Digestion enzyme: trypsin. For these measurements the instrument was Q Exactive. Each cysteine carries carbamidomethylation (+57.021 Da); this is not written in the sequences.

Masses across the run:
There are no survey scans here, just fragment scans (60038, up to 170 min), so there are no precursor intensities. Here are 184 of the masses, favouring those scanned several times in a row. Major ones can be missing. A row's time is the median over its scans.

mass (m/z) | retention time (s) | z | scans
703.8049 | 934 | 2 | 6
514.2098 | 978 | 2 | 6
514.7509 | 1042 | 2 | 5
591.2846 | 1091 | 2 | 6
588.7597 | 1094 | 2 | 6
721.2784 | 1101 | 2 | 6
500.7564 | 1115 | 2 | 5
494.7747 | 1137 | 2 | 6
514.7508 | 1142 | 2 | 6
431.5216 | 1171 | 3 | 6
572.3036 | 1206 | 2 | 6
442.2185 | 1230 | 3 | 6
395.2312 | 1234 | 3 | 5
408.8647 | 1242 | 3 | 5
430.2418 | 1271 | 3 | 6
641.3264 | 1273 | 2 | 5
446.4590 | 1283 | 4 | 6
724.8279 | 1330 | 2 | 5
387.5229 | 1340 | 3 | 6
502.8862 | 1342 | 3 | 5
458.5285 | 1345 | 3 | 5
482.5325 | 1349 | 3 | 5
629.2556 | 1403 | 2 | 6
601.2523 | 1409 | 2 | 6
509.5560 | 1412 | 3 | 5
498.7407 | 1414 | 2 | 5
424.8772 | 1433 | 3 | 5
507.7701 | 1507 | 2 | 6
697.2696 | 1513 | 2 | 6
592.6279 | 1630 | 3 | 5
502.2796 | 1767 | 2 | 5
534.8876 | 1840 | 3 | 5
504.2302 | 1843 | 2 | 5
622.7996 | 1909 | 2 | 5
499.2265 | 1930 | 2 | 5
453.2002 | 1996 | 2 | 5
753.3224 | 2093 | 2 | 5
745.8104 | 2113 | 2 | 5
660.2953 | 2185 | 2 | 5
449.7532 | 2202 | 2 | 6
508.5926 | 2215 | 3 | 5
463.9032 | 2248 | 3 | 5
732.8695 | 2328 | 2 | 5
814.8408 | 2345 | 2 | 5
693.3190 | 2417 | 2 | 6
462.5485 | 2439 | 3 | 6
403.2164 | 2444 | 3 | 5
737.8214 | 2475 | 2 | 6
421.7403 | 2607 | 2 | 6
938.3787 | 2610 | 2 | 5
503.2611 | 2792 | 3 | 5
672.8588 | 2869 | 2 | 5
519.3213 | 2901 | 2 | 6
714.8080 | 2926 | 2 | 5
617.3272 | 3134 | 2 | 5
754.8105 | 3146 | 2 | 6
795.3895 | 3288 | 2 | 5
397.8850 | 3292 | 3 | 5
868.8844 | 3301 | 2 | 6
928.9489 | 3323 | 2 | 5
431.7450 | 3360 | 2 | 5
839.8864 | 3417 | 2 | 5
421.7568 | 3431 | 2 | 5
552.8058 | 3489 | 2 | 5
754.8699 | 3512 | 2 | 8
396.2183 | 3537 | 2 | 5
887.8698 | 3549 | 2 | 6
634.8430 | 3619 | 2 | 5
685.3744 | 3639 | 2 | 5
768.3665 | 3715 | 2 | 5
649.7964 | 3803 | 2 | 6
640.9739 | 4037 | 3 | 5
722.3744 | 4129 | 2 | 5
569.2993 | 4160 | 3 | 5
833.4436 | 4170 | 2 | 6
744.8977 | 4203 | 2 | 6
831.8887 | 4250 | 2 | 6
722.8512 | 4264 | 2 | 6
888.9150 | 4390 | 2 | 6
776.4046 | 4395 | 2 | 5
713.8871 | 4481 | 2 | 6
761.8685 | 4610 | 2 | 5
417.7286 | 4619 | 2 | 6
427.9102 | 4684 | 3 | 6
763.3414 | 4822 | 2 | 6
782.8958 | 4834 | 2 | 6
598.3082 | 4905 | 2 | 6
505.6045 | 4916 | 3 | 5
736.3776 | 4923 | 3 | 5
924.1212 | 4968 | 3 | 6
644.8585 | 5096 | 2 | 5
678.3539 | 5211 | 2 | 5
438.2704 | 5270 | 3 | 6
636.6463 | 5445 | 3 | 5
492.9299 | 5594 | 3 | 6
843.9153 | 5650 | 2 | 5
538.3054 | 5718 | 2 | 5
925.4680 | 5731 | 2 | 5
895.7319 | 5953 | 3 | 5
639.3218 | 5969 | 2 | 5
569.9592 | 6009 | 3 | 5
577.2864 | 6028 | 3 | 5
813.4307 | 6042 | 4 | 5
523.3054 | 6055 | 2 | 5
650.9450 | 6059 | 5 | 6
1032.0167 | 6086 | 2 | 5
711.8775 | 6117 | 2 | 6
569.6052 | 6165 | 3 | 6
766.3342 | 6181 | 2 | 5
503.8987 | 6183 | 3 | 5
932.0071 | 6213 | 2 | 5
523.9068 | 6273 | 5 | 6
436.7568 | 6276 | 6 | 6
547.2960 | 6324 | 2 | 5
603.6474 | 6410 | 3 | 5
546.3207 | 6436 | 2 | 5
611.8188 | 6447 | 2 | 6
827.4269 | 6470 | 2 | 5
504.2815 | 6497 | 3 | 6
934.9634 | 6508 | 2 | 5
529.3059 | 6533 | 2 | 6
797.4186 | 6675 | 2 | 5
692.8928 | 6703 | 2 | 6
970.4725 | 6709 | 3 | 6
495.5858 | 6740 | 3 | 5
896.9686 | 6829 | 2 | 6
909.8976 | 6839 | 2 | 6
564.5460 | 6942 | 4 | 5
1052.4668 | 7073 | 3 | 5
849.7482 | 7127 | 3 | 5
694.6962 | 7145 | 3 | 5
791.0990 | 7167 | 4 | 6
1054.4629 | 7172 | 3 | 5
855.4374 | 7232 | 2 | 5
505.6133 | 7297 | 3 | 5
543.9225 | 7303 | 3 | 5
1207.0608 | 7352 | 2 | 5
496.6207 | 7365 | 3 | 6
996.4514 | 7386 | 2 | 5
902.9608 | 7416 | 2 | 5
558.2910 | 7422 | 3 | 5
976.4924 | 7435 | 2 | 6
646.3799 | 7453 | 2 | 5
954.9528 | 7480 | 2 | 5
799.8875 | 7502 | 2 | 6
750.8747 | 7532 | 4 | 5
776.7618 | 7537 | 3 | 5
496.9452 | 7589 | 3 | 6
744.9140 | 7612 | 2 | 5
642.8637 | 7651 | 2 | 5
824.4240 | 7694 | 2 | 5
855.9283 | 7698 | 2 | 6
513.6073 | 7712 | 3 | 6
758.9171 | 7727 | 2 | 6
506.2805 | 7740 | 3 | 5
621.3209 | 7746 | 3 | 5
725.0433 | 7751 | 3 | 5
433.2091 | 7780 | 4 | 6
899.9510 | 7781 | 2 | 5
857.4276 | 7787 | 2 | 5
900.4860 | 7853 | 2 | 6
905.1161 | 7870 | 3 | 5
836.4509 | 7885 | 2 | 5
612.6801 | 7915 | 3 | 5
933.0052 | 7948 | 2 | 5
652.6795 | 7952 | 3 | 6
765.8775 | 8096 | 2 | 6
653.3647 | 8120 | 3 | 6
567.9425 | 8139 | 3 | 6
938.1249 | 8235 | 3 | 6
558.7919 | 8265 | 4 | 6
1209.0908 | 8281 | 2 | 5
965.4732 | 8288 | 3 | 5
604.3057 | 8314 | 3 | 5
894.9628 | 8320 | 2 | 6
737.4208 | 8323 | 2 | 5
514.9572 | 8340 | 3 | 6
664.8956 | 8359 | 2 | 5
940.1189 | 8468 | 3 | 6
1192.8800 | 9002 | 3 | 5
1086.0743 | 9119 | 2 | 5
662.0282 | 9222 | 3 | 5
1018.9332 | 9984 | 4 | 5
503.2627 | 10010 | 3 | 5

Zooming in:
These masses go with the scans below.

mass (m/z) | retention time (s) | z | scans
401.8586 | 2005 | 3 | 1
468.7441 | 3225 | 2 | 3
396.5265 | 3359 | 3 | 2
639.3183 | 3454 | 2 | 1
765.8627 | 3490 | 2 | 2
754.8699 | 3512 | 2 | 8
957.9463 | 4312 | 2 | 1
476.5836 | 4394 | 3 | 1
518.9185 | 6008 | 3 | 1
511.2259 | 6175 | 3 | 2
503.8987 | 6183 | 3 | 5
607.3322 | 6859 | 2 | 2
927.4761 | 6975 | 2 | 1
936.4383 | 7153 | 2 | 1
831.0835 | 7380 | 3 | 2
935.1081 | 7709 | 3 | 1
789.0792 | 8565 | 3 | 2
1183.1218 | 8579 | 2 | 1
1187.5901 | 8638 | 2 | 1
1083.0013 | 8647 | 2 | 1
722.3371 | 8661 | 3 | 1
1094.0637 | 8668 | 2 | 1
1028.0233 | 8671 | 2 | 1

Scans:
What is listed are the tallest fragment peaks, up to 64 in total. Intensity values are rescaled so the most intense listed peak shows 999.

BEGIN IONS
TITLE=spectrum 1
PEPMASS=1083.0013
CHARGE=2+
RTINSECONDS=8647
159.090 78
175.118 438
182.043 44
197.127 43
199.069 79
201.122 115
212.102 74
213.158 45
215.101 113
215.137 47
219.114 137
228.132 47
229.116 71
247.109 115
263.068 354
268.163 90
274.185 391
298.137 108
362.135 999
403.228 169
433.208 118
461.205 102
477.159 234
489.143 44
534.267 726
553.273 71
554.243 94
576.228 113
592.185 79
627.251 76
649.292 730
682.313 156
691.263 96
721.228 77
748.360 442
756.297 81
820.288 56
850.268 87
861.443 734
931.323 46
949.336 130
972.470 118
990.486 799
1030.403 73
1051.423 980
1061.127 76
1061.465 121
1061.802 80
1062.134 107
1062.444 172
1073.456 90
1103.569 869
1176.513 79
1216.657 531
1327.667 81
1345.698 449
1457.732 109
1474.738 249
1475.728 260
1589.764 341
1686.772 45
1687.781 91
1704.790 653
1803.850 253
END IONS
Peak assignments:
| m/z | ion |
|---|---|
| 175.118 | y1 |
| 201.122 | int EV-28 |
| 213.158 | int LV |
| 215.101 | b2 |
| 219.114 | int M(ox)V-28 |
| 229.116 | int EV |
| 247.109 | int M(ox)V |
| 263.068 | int DM(ox) |
| 274.185 | y2 |
| 298.137 | b3-64 |
| 362.135 | b3 |
| 403.228 | y3 |
| 433.208 | a4 |
| 461.205 | b4 |
| 477.159 | int DM(ox)VD |
| 489.143 | int DDEE |
| 534.267 | y4 |
| 576.228 | b5 |
| 649.292 | y5 |
| 691.263 | b6 |
| 748.360 | y6 |
| 756.297 | b7-64 |
| 861.443 | y7 |
| 931.323 | b8-18 |
| 949.336 | b8 |
| 972.470 | y8-18 |
| 990.486 | y8 |
| 1103.569 | y9 |
| 1216.657 | y10 |
| 1345.698 | y11 |
| 1474.738 | y12 |
| 1475.728 | y12 13C |
| 1589.764 | y13 |
| 1686.772 | y14-18 |
| 1704.790 | y14 |
| 1803.850 | y15 |
Proposed peptide: VDM(ox)VDDEELLELVDMEVR (0.99)

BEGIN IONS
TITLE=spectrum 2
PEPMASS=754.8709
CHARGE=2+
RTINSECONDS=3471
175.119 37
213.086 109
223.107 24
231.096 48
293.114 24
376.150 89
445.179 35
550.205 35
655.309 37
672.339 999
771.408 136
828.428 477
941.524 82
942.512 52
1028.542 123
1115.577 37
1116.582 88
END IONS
Peak assignments:
| m/z | ion |
|---|---|
| 175.119 | y1 |
| 213.086 | b2-18 |
| 231.096 | b2 |
| 376.150 | b3-18 |
| 655.309 | y7-17 |
| 672.339 | y7 |
| 771.408 | y8 |
| 828.428 | y9 |
| 1028.542 | y11 |
| 1115.577 | y12 |
Proposed peptide: ETYSSLGVPASGNAR (0.99)

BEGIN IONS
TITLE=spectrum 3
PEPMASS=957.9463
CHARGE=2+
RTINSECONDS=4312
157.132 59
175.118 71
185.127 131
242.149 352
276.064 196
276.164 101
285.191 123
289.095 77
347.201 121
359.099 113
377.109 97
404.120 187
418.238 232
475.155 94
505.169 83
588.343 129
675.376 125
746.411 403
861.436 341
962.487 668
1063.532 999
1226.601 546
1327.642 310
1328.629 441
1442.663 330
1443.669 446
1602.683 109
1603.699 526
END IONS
Peak assignments:
| m/z | ion |
|---|---|
| 157.132 | a2 |
| 175.118 | y1 |
| 185.127 | b2 |
| 242.149 | b3 |
| 276.064 | int CD |
| 276.164 | y2 |
| 289.095 | int GAC |
| 347.201 | y3 |
| 359.099 | int CDT-18 |
| 377.109 | int CDT |
| 404.120 | int GACD |
| 418.238 | y4 |
| 588.343 | y6 |
| 675.376 | y7 |
| 746.411 | y8 |
| 861.436 | y9 |
| 962.487 | y10 |
| 1063.532 | y11 |
| 1226.601 | y12 |
| 1327.642 | y13 |
| 1442.663 | y14 |
| 1443.669 | y14 13C |
| 1602.683 | y15 |
Proposed peptide: LAGACDTYTTDASGLAATR (0.99)

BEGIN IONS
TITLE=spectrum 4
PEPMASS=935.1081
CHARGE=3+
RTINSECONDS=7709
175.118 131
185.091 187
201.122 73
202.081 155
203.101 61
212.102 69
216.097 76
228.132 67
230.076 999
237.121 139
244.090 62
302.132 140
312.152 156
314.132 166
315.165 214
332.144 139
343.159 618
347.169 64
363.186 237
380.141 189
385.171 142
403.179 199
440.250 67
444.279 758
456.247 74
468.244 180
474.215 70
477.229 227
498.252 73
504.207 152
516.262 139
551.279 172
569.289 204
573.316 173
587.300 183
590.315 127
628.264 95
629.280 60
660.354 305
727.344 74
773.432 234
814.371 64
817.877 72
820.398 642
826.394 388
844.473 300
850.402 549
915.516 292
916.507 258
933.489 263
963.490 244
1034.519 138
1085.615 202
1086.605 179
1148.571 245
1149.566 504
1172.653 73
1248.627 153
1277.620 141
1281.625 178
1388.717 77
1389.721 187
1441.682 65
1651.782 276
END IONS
Peak assignments:
| m/z | ion |
|---|---|
| 202.081 | a2 |
| 212.102 | int PGG |
| 230.076 | b2 |
| 315.165 | a3 |
| 343.159 | b3 |
| 363.186 | y3 |
| 456.247 | b4 |
| 477.229 | y4 |
| 504.207 | int PGGYE |
| 590.315 | y5 |
| 817.877 | y15-17(2+) |
| 820.398 | y7 |
| 826.394 | y15(2+) |
| 933.489 | y8 |
| 1034.519 | y9 |
| 1148.571 | y10 |
| 1149.566 | y10 13C |
| 1277.620 | y11 |
| 1651.782 | y15 |
Proposed peptide: DNLINVFGYN(deam)PGGYENTITELNSEK picked at isotope +1 (0.50); DNLIN(deam)VFGYNPGGYENTITELNSEK picked at isotope +1 (0.35); something else (0.15)

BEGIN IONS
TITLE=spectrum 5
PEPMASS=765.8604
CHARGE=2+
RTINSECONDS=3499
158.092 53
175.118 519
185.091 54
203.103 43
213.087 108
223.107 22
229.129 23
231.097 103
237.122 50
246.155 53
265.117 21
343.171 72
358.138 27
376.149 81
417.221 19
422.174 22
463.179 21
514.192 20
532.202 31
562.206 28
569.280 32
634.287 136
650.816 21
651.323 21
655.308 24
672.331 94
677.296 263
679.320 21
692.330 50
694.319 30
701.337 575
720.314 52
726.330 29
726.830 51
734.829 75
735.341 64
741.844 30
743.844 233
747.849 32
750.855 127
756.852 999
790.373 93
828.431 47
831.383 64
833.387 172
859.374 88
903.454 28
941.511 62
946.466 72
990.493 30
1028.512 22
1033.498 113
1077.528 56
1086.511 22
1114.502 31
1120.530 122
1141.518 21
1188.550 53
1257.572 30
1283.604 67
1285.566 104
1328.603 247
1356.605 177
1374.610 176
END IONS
Peak assignments: nothing assigned
Proposed peptide: no peptide assigned

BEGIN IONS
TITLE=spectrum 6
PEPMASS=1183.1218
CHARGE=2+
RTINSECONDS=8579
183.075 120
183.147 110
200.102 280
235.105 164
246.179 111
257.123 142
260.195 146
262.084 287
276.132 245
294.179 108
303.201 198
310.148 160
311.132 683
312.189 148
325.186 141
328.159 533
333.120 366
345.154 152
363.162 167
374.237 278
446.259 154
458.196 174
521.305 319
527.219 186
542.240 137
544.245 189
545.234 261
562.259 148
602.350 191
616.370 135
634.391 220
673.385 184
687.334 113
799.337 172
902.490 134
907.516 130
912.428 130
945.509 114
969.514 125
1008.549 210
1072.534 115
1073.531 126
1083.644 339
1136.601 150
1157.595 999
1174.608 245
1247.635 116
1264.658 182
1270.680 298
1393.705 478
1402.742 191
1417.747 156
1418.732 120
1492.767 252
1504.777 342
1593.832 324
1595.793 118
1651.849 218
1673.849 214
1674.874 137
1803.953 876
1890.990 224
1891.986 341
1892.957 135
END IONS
Peak assignments:
| m/z | ion |
|---|---|
| 183.075 | b2-17 |
| 200.102 | b2 |
| 235.105 | int FS |
| 246.179 | y2 |
| 257.123 | int QQ |
| 262.084 | int TC |
| 276.132 | int QF |
| 294.179 | int PLT-18 |
| 303.201 | y3 |
| 310.148 | b3-18 |
| 311.132 | b3-17 |
| 312.189 | int PLT |
| 328.159 | b3 |
| 345.154 | int QFS-18 |
| 363.162 | int QFS |
| 374.237 | y4 |
| 458.196 | b4-17 |
| 521.305 | y5 |
| 544.245 | b5-18 |
| 545.234 | b5-17 |
| 562.259 | b5 |
| 634.391 | y6 |
| 902.490 | y16(2+) |
| 1008.549 | y9 |
| 1136.601 | y10 |
| 1247.635 | y11-17 |
| 1264.658 | y11 |
| 1393.705 | y12 |
| 1492.767 | y13 |
| 1593.832 | y14 |
| 1803.953 | y16 |
| 1890.990 | y17 |
| 1891.986 | y17 13C |
Proposed peptide: QAQFSPLTVEQQTCILFAGVK (0.90)

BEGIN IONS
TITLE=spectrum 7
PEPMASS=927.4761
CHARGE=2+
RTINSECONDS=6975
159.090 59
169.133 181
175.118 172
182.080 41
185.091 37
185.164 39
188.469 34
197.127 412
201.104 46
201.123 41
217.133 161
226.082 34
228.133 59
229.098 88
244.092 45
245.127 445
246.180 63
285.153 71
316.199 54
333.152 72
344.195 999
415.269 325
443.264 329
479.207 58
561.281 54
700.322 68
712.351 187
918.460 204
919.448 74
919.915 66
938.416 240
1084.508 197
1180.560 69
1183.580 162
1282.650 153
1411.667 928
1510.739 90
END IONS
Peak assignments:
| m/z | ion |
|---|---|
| 169.133 | a2 |
| 197.127 | b2 |
| 201.104 | int PM-28 |
| 217.133 | int PF-28 |
| 229.098 | int PM |
| 245.127 | int PF |
| 246.180 | y2 |
| 316.199 | a3 |
| 344.195 | b3 |
| 415.269 | a4 |
| 443.264 | b4 |
| 712.351 | y6 |
| 918.460 | prec-18(2+) |
| 1084.508 | y10 |
| 1183.580 | y11 |
| 1411.667 | y13 |
| 1510.739 | y14 |
Proposed peptide: VPFVPMVGSEVYSSEVK (0.90)

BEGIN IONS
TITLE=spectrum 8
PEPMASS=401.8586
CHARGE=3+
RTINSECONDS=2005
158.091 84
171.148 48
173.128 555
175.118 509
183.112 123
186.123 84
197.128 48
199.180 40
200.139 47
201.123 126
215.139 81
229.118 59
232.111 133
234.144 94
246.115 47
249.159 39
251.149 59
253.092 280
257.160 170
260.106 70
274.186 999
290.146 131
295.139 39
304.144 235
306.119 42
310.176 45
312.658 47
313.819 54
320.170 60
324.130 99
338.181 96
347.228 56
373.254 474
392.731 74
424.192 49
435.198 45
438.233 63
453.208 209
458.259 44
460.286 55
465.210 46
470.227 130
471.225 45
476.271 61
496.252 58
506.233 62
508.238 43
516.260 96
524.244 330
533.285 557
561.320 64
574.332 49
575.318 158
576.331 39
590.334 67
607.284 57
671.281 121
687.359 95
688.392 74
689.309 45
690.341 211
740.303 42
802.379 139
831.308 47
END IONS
Peak assignments:
| m/z | ion |
|---|---|
| 158.091 | y1-17 |
| 173.128 | a2 |
| 175.118 | y1 |
| 183.112 | b2-18 |
| 201.123 | b2 |
| 232.111 | int CV-28 |
| 251.149 | int LH |
| 253.092 | int HD |
| 257.160 | y2-17 |
| 260.106 | int CV |
| 274.186 | y2 |
| 320.170 | b3-18 |
| 324.130 | int HDA |
| 338.181 | b3 |
| 373.254 | y3 |
| 435.198 | b4-18 |
| 453.208 | b4 |
| 496.252 | a5 |
| 506.233 | b5-18 |
| 516.260 | y4-17 |
| 524.244 | b5 |
| 533.285 | y4 |
| 607.284 | b6-64 |
| 671.281 | b6 |
| 687.359 | y6-64 |
| 802.379 | y7-64 |
| 831.308 | b7 |
Proposed peptide: SLHDAM(ox)CVVR (0.99)

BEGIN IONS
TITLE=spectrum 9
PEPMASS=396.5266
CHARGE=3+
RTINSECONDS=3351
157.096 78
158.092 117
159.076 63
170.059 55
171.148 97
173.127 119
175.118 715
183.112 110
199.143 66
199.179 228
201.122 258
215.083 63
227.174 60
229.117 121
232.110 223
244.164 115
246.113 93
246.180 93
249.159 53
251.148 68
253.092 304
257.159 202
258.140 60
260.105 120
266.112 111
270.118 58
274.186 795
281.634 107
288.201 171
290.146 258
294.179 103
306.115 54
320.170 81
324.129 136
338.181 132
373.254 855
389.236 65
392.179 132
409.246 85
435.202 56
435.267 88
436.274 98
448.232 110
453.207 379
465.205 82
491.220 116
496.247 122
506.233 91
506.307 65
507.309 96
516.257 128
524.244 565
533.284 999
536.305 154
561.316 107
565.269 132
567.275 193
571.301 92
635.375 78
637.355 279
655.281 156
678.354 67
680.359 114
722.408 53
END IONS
Against scan 8, the neutral mass is about 16.00 Da lighter. Shared peaks include that scan's b2, b3, b4, b5, y1, y2, y3 and y4. Shifted by that mass: scan 8's b6 to 655.281.
Peak assignments:
| m/z | ion |
|---|---|
| 158.092 | y1-17 |
| 171.148 | int VV-28 |
| 173.127 | a2 |
| 175.118 | y1 |
| 183.112 | b2-18 |
| 199.143 | int VV |
| 201.122 | b2 |
| 232.110 | int CV-28 |
| 251.148 | int LH |
| 253.092 | int HD |
| 257.159 | y2-17 |
| 260.105 | int CV |
| 274.186 | y2 |
| 320.170 | b3-18 |
| 324.129 | int HDA |
| 338.181 | b3 |
| 373.254 | y3 |
| 453.207 | b4 |
| 496.247 | a5 |
| 506.233 | b5-18 |
| 516.257 | y4-17 |
| 524.244 | b5 |
| 533.284 | y4 |
| 655.281 | b6 |
Proposed peptide: SLHDAMCVVR (0.99)

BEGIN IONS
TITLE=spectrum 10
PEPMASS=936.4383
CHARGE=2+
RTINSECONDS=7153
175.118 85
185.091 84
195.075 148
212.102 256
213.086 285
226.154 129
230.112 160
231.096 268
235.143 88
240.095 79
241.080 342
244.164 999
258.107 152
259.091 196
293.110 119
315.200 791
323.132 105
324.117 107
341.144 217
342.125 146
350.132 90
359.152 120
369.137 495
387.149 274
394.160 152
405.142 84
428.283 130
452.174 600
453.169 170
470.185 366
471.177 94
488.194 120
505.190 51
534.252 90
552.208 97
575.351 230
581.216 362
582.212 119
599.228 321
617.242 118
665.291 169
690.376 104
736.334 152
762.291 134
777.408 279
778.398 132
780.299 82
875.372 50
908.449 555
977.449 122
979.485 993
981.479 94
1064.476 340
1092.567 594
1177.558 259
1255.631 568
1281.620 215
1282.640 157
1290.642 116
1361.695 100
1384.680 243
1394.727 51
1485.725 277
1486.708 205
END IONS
Peak assignments: nothing assigned
Proposed peptide: not identified

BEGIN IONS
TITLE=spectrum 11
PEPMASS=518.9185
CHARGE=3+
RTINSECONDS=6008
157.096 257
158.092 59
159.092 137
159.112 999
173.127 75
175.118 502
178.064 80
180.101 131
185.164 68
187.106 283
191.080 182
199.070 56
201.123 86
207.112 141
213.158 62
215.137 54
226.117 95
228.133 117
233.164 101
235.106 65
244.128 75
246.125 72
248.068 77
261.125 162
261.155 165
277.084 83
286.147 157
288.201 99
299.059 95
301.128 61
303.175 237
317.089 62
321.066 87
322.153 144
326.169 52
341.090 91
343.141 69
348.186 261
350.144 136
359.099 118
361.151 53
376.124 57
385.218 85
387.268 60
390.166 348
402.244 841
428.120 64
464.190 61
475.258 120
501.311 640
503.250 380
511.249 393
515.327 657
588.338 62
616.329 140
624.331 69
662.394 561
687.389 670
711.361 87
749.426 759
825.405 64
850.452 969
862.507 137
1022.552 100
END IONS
Peak assignments:
| m/z | ion |
|---|---|
| 157.096 | b2 |
| 158.092 | y1-17 |
| 175.118 | y1 |
| 286.147 | y2-17 |
| 303.175 | y2 |
| 343.141 | int CLS-18 |
| 361.151 | int CLS |
| 385.218 | y3-17 |
| 402.244 | y3 |
| 515.327 | y4 |
| 662.394 | y5 |
| 749.426 | y6 |
| 862.507 | y7 |
Proposed peptide: GVESCCLSFIVQR (0.99)

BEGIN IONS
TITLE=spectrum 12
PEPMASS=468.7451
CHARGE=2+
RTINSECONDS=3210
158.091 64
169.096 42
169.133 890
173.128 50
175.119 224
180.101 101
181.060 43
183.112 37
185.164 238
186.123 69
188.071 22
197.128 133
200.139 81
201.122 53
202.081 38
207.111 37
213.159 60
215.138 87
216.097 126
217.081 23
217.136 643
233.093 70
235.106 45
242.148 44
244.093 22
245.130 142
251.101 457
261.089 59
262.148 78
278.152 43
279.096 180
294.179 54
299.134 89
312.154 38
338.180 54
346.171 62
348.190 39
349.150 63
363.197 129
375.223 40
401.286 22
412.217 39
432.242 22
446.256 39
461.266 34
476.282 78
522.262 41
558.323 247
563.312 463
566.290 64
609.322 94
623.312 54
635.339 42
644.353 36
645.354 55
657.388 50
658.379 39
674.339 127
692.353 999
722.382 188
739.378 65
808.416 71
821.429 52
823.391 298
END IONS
Peak assignments:
| m/z | ion |
|---|---|
| 158.091 | y1-17 |
| 173.128 | int SL-28 |
| 175.119 | y1 |
| 183.112 | int SL-18 |
| 197.128 | int LT-18 |
| 201.122 | int SL |
| 215.138 | int LT |
| 217.081 | int ES |
| 217.136 | a2 |
| 233.093 | int ME-28 |
| 245.130 | b2 |
| 261.089 | int ME |
| 262.148 | y2 |
| 346.171 | y3-17 |
| 363.197 | y3 |
| 476.282 | y4 |
| 563.312 | y5 |
| 674.339 | y6-18 |
| 692.353 | y6 |
| 823.391 | y7 |
Proposed peptide: LMESLTSR (0.99)

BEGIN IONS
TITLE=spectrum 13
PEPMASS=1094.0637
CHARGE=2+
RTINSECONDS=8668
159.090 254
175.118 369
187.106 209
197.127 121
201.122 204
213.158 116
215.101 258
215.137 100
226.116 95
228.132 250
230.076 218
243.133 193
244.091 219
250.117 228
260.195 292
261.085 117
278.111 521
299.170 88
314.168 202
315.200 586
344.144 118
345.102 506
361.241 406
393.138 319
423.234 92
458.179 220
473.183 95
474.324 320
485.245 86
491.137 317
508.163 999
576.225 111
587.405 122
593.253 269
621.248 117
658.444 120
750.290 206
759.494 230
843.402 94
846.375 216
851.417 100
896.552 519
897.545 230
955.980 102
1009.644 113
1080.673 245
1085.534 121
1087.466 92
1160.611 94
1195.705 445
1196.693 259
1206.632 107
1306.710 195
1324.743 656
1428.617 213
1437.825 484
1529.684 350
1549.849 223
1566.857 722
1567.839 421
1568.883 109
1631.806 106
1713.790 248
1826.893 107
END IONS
Peak assignments:
| m/z | ion |
|---|---|
| 197.127 | int LT-18 |
| 215.137 | int LT |
| 230.076 | int ND |
| 243.133 | int IE |
| 250.117 | a2 |
| 260.195 | y2 |
| 261.085 | b2-17 |
| 278.111 | b2 |
| 344.144 | int DDI |
| 345.102 | int NDD |
| 361.241 | y3 |
| 393.138 | b3 |
| 423.234 | int AIHT |
| 473.183 | int DDIE |
| 474.324 | y4 |
| 491.137 | b4-17 |
| 508.163 | b4 |
| 587.405 | y5 |
| 593.253 | a5 |
| 621.248 | b5 |
| 658.444 | y6 |
| 750.290 | b6 |
| 759.494 | y7 |
| 896.552 | y8 |
| 1009.644 | y9 |
| 1080.673 | y10 |
| 1085.534 | prec-17(2+) |
| 1195.705 | y11 |
| 1306.710 | y12-18 |
| 1324.743 | y12 |
| 1428.617 | b12 |
| 1437.825 | y13 |
| 1529.684 | b13 |
| 1549.849 | y14-17 |
| 1566.857 | y14 |
| 1713.790 | b15 |
| 1826.893 | b16 |
Proposed peptide: YNDDIELEDAIHTAILTLK (0.99)

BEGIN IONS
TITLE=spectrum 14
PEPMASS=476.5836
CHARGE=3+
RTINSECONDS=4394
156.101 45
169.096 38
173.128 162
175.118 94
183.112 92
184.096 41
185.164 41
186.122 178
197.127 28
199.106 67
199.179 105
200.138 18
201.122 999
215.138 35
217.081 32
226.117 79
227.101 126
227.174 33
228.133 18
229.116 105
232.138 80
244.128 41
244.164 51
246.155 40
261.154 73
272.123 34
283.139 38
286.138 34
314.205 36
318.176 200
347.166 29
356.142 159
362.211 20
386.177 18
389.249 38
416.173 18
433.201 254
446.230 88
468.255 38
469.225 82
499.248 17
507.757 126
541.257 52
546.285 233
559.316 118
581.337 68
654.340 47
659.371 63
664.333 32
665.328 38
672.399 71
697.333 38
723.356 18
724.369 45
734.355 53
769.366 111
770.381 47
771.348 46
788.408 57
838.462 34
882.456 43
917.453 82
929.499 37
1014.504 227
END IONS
Peak assignments:
| m/z | ion |
|---|---|
| 173.128 | a2 |
| 175.118 | y1 |
| 183.112 | b2-18 |
| 201.122 | b2 |
| 469.225 | int PELE |
| 499.248 | y8-17(2+) |
| 507.757 | y8(2+) |
| 546.285 | y4 |
| 734.355 | b7-18 |
| 788.408 | y6 |
| 917.453 | y7 |
| 1014.504 | y8 |
Proposed peptide: SLPDPELEEKNR picked at isotope +1 (0.30); something else (0.70)

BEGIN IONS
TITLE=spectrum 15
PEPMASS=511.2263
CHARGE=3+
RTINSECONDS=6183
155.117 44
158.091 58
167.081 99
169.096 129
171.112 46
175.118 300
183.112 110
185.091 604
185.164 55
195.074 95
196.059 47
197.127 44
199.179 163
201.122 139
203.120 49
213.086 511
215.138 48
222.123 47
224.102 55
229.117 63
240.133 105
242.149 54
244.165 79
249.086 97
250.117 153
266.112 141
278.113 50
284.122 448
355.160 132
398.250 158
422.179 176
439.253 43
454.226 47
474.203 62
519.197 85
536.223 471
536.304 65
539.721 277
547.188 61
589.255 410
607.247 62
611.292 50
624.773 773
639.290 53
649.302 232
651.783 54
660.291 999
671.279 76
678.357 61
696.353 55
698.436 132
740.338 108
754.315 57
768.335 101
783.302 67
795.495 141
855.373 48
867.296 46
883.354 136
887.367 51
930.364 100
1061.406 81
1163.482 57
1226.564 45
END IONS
Peak assignments:
| m/z | ion |
|---|---|
| 158.091 | y1-17 |
| 169.096 | int PA |
| 171.112 | int AV |
| 175.118 | y1 |
| 185.091 | a2 |
| 195.074 | b2-18 |
| 213.086 | b2 |
| 240.133 | int PAA |
| 242.149 | int AAV |
| 266.112 | b3-18 |
| 284.122 | b3 |
| 355.160 | b4 |
| 422.179 | y3 |
| 454.226 | b5 |
| 474.203 | y7(2+) |
| 519.197 | y4-17 |
| 536.223 | y4 |
| 539.721 | y8(2+) |
| 589.255 | y9(2+) |
| 624.773 | y10(2+) |
| 649.302 | y5 |
| 651.783 | y11-17(2+) |
| 660.291 | y11(2+) |
| 783.302 | y6-17 |
| 883.354 | b8 |
| 930.364 | y7-17 |
| 1061.406 | y8-17 |
Proposed peptide: DPAAVMFEINSCR + a sodium ion in place of a proton (+21.982 Da) (site open) (0.90)

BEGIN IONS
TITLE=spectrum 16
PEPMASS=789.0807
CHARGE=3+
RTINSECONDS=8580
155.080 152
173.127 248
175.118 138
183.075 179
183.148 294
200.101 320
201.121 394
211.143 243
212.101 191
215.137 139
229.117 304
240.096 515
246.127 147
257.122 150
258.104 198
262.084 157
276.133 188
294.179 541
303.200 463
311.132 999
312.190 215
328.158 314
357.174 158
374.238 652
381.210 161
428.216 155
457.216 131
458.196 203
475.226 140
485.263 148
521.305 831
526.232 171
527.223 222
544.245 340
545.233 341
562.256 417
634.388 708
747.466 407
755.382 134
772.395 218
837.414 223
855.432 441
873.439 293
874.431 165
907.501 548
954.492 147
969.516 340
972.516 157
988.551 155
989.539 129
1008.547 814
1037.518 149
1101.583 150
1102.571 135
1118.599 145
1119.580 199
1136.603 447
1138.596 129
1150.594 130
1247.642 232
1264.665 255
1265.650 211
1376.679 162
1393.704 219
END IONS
The same neutral mass as scan 6, at another charge and at about the same time. The peaks in common include that scan's y3, y4, y5, y6, y9, y10, y11 and y12.
Peak assignments:
| m/z | ion |
|---|---|
| 173.127 | int TV-28 |
| 183.075 | b2-17 |
| 183.148 | int PL-28 |
| 200.101 | b2 |
| 201.121 | int TV |
| 211.143 | int PL |
| 215.137 | int LT |
| 229.117 | int VE |
| 240.096 | int EQ-18 |
| 257.122 | int QQ |
| 258.104 | int EQ |
| 262.084 | int TC |
| 276.133 | int QF |
| 294.179 | int PLT-18 |
| 303.200 | y3 |
| 311.132 | b3-17 |
| 312.190 | int PLT |
| 328.158 | b3 |
| 357.174 | int VEQ |
| 374.238 | y4 |
| 457.216 | b4-18 |
| 458.196 | b4-17 |
| 475.226 | b4 |
| 521.305 | y5 |
| 544.245 | b5-18 |
| 545.233 | b5-17 |
| 562.256 | b5 |
| 634.388 | y6 |
| 747.466 | y7 |
| 772.395 | b7 |
| 855.432 | b8-18 |
| 873.439 | b8 |
| 907.501 | y8 |
| 954.492 | b9-18 |
| 972.516 | b9 |
| 1008.547 | y9 |
| 1118.599 | y10-18 |
| 1119.580 | y10-17 |
| 1136.603 | y10 |
| 1247.642 | y11-17 |
| 1264.665 | y11 |
| 1376.679 | y12-17 |
| 1393.704 | y12 |
Proposed peptide: QAQFSPLTVEQQTCILFAGVK (0.99)

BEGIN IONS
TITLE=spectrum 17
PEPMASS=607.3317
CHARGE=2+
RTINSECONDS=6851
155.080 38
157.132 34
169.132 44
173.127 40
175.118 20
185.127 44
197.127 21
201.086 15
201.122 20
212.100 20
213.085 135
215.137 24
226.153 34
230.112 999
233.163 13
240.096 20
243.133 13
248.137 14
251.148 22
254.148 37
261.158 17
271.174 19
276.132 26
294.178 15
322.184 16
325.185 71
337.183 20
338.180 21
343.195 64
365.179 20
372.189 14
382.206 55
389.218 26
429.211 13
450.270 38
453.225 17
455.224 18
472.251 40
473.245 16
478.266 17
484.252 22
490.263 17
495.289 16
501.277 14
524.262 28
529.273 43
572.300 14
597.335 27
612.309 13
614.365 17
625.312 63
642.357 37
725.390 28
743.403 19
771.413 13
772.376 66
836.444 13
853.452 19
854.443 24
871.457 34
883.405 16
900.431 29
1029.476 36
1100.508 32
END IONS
Peak assignments:
| m/z | ion |
|---|---|
| 155.080 | b2 |
| 169.132 | int PV-28 |
| 197.127 | int PV |
| 212.100 | y2-18 |
| 213.085 | y2-17 |
| 215.137 | int IT |
| 226.153 | a3 |
| 230.112 | y2 |
| 233.163 | int FI-28 |
| 248.137 | int QF-28 |
| 254.148 | b3 |
| 261.158 | int FI |
| 276.132 | int QF |
| 325.185 | y3-18 |
| 343.195 | y3 |
| 365.179 | b4-17 |
| 382.206 | b4 |
| 389.218 | int QFI |
| 472.251 | int PVQF |
| 490.263 | int QFIT |
| 501.277 | a5 |
| 529.273 | b5 |
| 572.300 | y5 |
| 614.365 | a6 |
| 642.357 | b6 |
| 725.390 | b7-18 |
| 743.403 | b7 |
| 853.452 | b8-18 |
| 871.457 | b8 |
Proposed peptide: GPVQFITQIPN (0.99)

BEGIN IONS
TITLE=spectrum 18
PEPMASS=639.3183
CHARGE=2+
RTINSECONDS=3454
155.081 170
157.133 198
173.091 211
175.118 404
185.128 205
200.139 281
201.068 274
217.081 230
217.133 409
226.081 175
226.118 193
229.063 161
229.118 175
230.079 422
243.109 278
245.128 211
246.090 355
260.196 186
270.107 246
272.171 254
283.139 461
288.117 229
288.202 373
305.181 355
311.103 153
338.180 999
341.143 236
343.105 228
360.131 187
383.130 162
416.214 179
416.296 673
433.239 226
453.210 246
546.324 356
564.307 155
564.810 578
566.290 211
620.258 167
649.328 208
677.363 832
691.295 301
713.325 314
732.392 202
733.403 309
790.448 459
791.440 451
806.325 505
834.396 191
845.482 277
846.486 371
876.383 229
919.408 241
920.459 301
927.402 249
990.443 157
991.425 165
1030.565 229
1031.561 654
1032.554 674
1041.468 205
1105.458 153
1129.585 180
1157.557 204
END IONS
Peak assignments:
| m/z | ion |
|---|---|
| 200.139 | y2-18 |
| 229.063 | b2-17 |
| 246.090 | b2 |
| 305.181 | y3 |
| 343.105 | b3-17 |
| 360.131 | b3 |
| 416.214 | y4-17 |
| 433.239 | y4 |
| 546.324 | y5 |
| 677.363 | y6 |
| 790.448 | y7 |
| 1032.554 | y9 |
Proposed peptide: MNNQIMLQSAK (0.99)

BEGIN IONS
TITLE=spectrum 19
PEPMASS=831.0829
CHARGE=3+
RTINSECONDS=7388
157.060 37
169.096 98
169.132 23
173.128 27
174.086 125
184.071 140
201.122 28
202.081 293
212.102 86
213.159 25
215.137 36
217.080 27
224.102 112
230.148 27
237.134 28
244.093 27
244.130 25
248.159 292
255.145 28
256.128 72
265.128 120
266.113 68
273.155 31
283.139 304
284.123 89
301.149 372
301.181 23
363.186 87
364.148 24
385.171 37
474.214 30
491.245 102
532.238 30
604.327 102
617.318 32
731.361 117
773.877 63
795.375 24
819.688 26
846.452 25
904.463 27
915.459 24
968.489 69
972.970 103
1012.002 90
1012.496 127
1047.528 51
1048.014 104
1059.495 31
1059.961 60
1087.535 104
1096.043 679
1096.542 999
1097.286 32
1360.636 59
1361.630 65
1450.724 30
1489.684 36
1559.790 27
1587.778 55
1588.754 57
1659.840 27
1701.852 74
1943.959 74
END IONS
Peak assignments:
| m/z | ion |
|---|---|
| 169.096 | int PA |
| 173.128 | int LS-28 |
| 174.086 | a2 |
| 184.071 | b2-18 |
| 201.122 | int LS |
| 202.081 | b2 |
| 213.159 | int VL |
| 217.080 | int SE |
| 230.148 | y2-18 |
| 248.159 | y2 |
| 256.128 | int PAS |
| 273.155 | a3 |
| 283.139 | b3-18 |
| 284.123 | b3-17 |
| 301.149 | b3 |
| 363.186 | y3 |
| 364.148 | int SEF |
| 385.171 | int PASE |
| 474.214 | y4-18 |
| 532.238 | int PASEF |
| 773.877 | y13(2+) |
| 968.489 | y16(2+) |
| 1012.002 | y17(2+) |
| 1012.496 | y17(2+) 13C |
| 1047.528 | y18(2+) |
| 1087.535 | y19-17(2+) |
| 1096.043 | y19(2+) |
| 1096.542 | y19(2+) 13C |
| 1659.840 | y14 |
Proposed peptide: NSVPASEFLSEDRLNQVLEDTK (0.90)

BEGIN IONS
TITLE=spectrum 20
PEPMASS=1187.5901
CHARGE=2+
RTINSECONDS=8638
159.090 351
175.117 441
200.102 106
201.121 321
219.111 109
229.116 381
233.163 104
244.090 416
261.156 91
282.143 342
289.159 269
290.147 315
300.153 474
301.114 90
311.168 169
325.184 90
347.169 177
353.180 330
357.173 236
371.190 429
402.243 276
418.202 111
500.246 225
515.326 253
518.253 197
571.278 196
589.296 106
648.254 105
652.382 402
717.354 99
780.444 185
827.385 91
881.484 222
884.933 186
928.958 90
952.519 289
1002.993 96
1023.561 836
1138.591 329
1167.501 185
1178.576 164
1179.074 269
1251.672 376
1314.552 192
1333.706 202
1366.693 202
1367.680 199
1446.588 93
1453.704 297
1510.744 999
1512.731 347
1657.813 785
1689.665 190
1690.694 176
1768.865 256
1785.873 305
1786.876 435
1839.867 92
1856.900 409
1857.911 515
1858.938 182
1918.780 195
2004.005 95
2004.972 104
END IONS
Peak assignments:
| m/z | ion |
|---|---|
| 175.117 | y1 |
| 200.102 | int AQ |
| 201.121 | a2 |
| 219.111 | int AF |
| 229.116 | b2 |
| 282.143 | b3-18 |
| 289.159 | y2 |
| 290.147 | int AAF |
| 300.153 | b3 |
| 347.169 | int FAQ |
| 353.180 | b4-18 |
| 371.190 | b4 |
| 402.243 | y3 |
| 418.202 | int AFAQ |
| 500.246 | b5-18 |
| 515.326 | y4 |
| 518.253 | b5 |
| 571.278 | b6-18 |
| 589.296 | b6 |
| 652.382 | y5 |
| 717.354 | b7 |
| 780.444 | y6 |
| 881.484 | y7 |
| 884.933 | y16-17(2+) |
| 928.958 | y17(2+) |
| 952.519 | y8 |
| 1023.561 | y9 |
| 1138.591 | y10 |
| 1178.576 | prec-18(2+) |
| 1179.074 | prec-17(2+) |
| 1251.672 | y11 |
| 1366.693 | y12 |
| 1510.744 | y14 |
| 1657.813 | y15 |
| 1768.865 | y16-17 |
| 1785.873 | y16 |
| 1786.876 | y16 13C |
| 1839.867 | y17-17 |
| 1856.900 | y17 |
| 1857.911 | y17 13C |
Proposed peptide: EVAAFAQFGSDLDAATQHLLNR (0.99)

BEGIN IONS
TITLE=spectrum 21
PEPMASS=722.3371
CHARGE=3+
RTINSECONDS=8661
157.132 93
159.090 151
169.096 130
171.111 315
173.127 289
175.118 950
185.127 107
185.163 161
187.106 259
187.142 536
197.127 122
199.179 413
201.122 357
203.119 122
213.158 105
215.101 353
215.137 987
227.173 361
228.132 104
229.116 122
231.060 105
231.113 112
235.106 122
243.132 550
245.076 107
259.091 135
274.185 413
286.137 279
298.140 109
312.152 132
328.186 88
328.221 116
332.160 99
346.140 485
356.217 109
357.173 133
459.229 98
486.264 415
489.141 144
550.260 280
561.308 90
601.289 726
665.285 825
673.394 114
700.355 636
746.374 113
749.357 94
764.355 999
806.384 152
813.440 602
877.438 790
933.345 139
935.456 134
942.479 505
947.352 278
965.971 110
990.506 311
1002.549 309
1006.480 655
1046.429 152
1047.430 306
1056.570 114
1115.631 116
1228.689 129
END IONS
The same neutral mass as scan 1, at another charge and at about the same time. A modification may sit on another residue here, which would move the fragments between the two sites. Shared peaks include that scan's b2, y1 and y2.
Peak assignments:
| m/z | ion |
|---|---|
| 175.118 | y1 |
| 187.106 | a2 |
| 215.101 | b2 |
| 274.185 | y2 |
| 328.186 | int LVD |
| 346.140 | b3 |
| 356.217 | int ELL |
| 486.264 | y4-64 |
| 489.141 | int DDEE |
| 550.260 | y4 |
| 601.289 | y5-64 |
| 665.285 | y5 |
| 700.355 | y6-64 |
| 764.355 | y6 |
| 813.440 | y7-64 |
| 877.438 | y7 |
| 933.345 | b8 |
| 942.479 | y8-64 |
| 1006.480 | y8 |
| 1046.429 | b9 |
Proposed peptide: VDMVDDEELLELVDM(ox)EVR (0.99)

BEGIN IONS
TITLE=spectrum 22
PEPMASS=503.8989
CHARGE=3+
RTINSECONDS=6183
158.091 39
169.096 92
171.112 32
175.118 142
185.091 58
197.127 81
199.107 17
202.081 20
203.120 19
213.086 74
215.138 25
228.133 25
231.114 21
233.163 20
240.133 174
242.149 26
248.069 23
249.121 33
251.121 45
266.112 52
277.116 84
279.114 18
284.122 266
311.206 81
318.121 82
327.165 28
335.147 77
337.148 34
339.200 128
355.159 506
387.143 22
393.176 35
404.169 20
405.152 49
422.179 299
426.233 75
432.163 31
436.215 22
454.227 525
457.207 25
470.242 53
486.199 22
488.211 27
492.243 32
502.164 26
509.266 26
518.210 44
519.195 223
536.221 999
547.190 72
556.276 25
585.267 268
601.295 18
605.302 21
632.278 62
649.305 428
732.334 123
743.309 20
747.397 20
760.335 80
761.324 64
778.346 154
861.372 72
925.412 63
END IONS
Against scan 15, this peptide measures about 21.98 Da lighter. Recurring here: that scan's b2, b3, b4, b5, y1, y3, y4 and y5. Shifted by that mass: that scan's b8 to 861.372.
Peak assignments:
| m/z | ion |
|---|---|
| 158.091 | y1-17 |
| 169.096 | int PA |
| 171.112 | int AV |
| 175.118 | y1 |
| 185.091 | a2 |
| 202.081 | int NS |
| 203.120 | int VM-28 |
| 213.086 | b2 |
| 228.133 | int IN |
| 231.114 | int VM |
| 240.133 | int PAA |
| 242.149 | int AAV |
| 248.069 | int SC |
| 249.121 | int FE-28 |
| 251.121 | int MF-28 |
| 266.112 | b3-18 |
| 277.116 | int FE |
| 279.114 | int MF |
| 284.122 | b3 |
| 318.121 | y2-17 |
| 327.165 | a4 |
| 335.147 | y2 |
| 337.148 | b4-18 |
| 339.200 | int PAAV |
| 355.159 | b4 |
| 404.169 | y3-18 |
| 405.152 | y3-17 |
| 422.179 | y3 |
| 426.233 | a5 |
| 436.215 | b5-18 |
| 454.227 | b5 |
| 470.242 | int PAAVM |
| 518.210 | y4-18 |
| 519.195 | y4-17 |
| 536.221 | y4 |
| 585.267 | b6 |
| 632.278 | y5-17 |
| 649.305 | y5 |
| 732.334 | b7 |
| 760.335 | y6-18 |
| 761.324 | y6-17 |
| 778.346 | y6 |
| 861.372 | b8 |
| 925.412 | y7 |
Proposed peptide: DPAAVMFEINSCR (0.99)

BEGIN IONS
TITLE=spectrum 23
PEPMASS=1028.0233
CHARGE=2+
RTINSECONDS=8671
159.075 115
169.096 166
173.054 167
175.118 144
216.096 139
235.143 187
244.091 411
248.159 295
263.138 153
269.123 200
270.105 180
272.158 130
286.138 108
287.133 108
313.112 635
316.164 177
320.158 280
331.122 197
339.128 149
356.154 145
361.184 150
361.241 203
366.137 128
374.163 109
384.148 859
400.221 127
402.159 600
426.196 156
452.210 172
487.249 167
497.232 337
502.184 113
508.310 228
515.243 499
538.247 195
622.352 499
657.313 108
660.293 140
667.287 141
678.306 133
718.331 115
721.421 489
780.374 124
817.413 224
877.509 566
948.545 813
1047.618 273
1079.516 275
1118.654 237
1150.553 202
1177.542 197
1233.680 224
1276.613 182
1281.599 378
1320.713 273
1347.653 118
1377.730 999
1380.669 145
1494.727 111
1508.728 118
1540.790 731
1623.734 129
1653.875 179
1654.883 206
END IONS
Peak assignments:
| m/z | ion |
|---|---|
| 159.075 | int AS |
| 173.054 | b2 |
| 216.096 | a3 |
| 244.091 | b3 |
| 248.159 | y2 |
| 272.158 | int SAL |
| 286.138 | int DAV |
| 287.133 | int GASA |
| 313.112 | b4-18 |
| 331.122 | b4 |
| 361.184 | int VNF |
| 361.241 | y3 |
| 374.163 | a5 |
| 384.148 | b5-18 |
| 402.159 | b5 |
| 487.249 | a6 |
| 497.232 | b6-18 |
| 508.310 | y4 |
| 515.243 | b6 |
| 622.352 | y5 |
| 660.293 | b7-18 |
| 678.306 | b7 |
| 721.421 | y6 |
| 877.509 | y8 |
| 948.545 | y9 |
| 1047.618 | y10 |
| 1118.654 | y11 |
| 1233.680 | y12 |
| 1320.713 | y13 |
| 1377.730 | y14 |
| 1540.790 | y15 |
| 1653.875 | y16 |
| 1654.883 | y16 13C |
Proposed peptide: DGASALYGSDAVAGVVNFITK (0.99)
Probable second peptide in the scan: VYGLDQVMAGELLEFEDK/2 at m/z 1028.50, with b2 263.138, b3 320.158, y4 538.247, y5 667.287, y6 780.374, y9 1079.516, y10 1150.553, b12 1276.613, y11 1281.599, y12 1380.669, y13 1508.728

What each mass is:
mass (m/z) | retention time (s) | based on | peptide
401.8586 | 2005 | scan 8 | SLHDAM(ox)CVVR
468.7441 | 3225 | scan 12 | LMESLTSR
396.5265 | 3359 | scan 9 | SLHDAMCVVR
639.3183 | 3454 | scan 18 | MNNQIMLQSAK
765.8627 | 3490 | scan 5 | unknown
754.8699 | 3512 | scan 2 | ETYSSLGVPASGNAR
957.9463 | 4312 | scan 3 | LAGACDTYTTDASGLAATR
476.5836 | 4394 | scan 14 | SLPDPELEEKNR picked at isotope +1 (only a guess)
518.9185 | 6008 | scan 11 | GVESCCLSFIVQR
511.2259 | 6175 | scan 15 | DPAAVMFEINSCR, carrying a sodium ion in place of a proton (+21.982 Da) at an undetermined site
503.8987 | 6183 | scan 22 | DPAAVMFEINSCR
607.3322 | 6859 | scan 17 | GPVQFITQIPN
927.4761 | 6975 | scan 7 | VPFVPMVGSEVYSSEVK
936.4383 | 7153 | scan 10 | unknown
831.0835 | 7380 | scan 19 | NSVPASEFLSEDRLNQVLEDTK
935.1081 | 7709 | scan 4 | DNLINVFGYN(deam)PGGYENTITELNSEK picked at isotope +1 (uncertain)
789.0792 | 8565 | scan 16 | QAQFSPLTVEQQTCILFAGVK
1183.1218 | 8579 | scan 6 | QAQFSPLTVEQQTCILFAGVK
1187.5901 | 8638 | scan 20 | EVAAFAQFGSDLDAATQHLLNR
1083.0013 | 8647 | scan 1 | VDM(ox)VDDEELLELVDMEVR
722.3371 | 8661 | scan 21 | VDMVDDEELLELVDM(ox)EVR
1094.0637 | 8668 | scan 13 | YNDDIELEDAIHTAILTLK
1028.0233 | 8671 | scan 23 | DGASALYGSDAVAGVVNFITK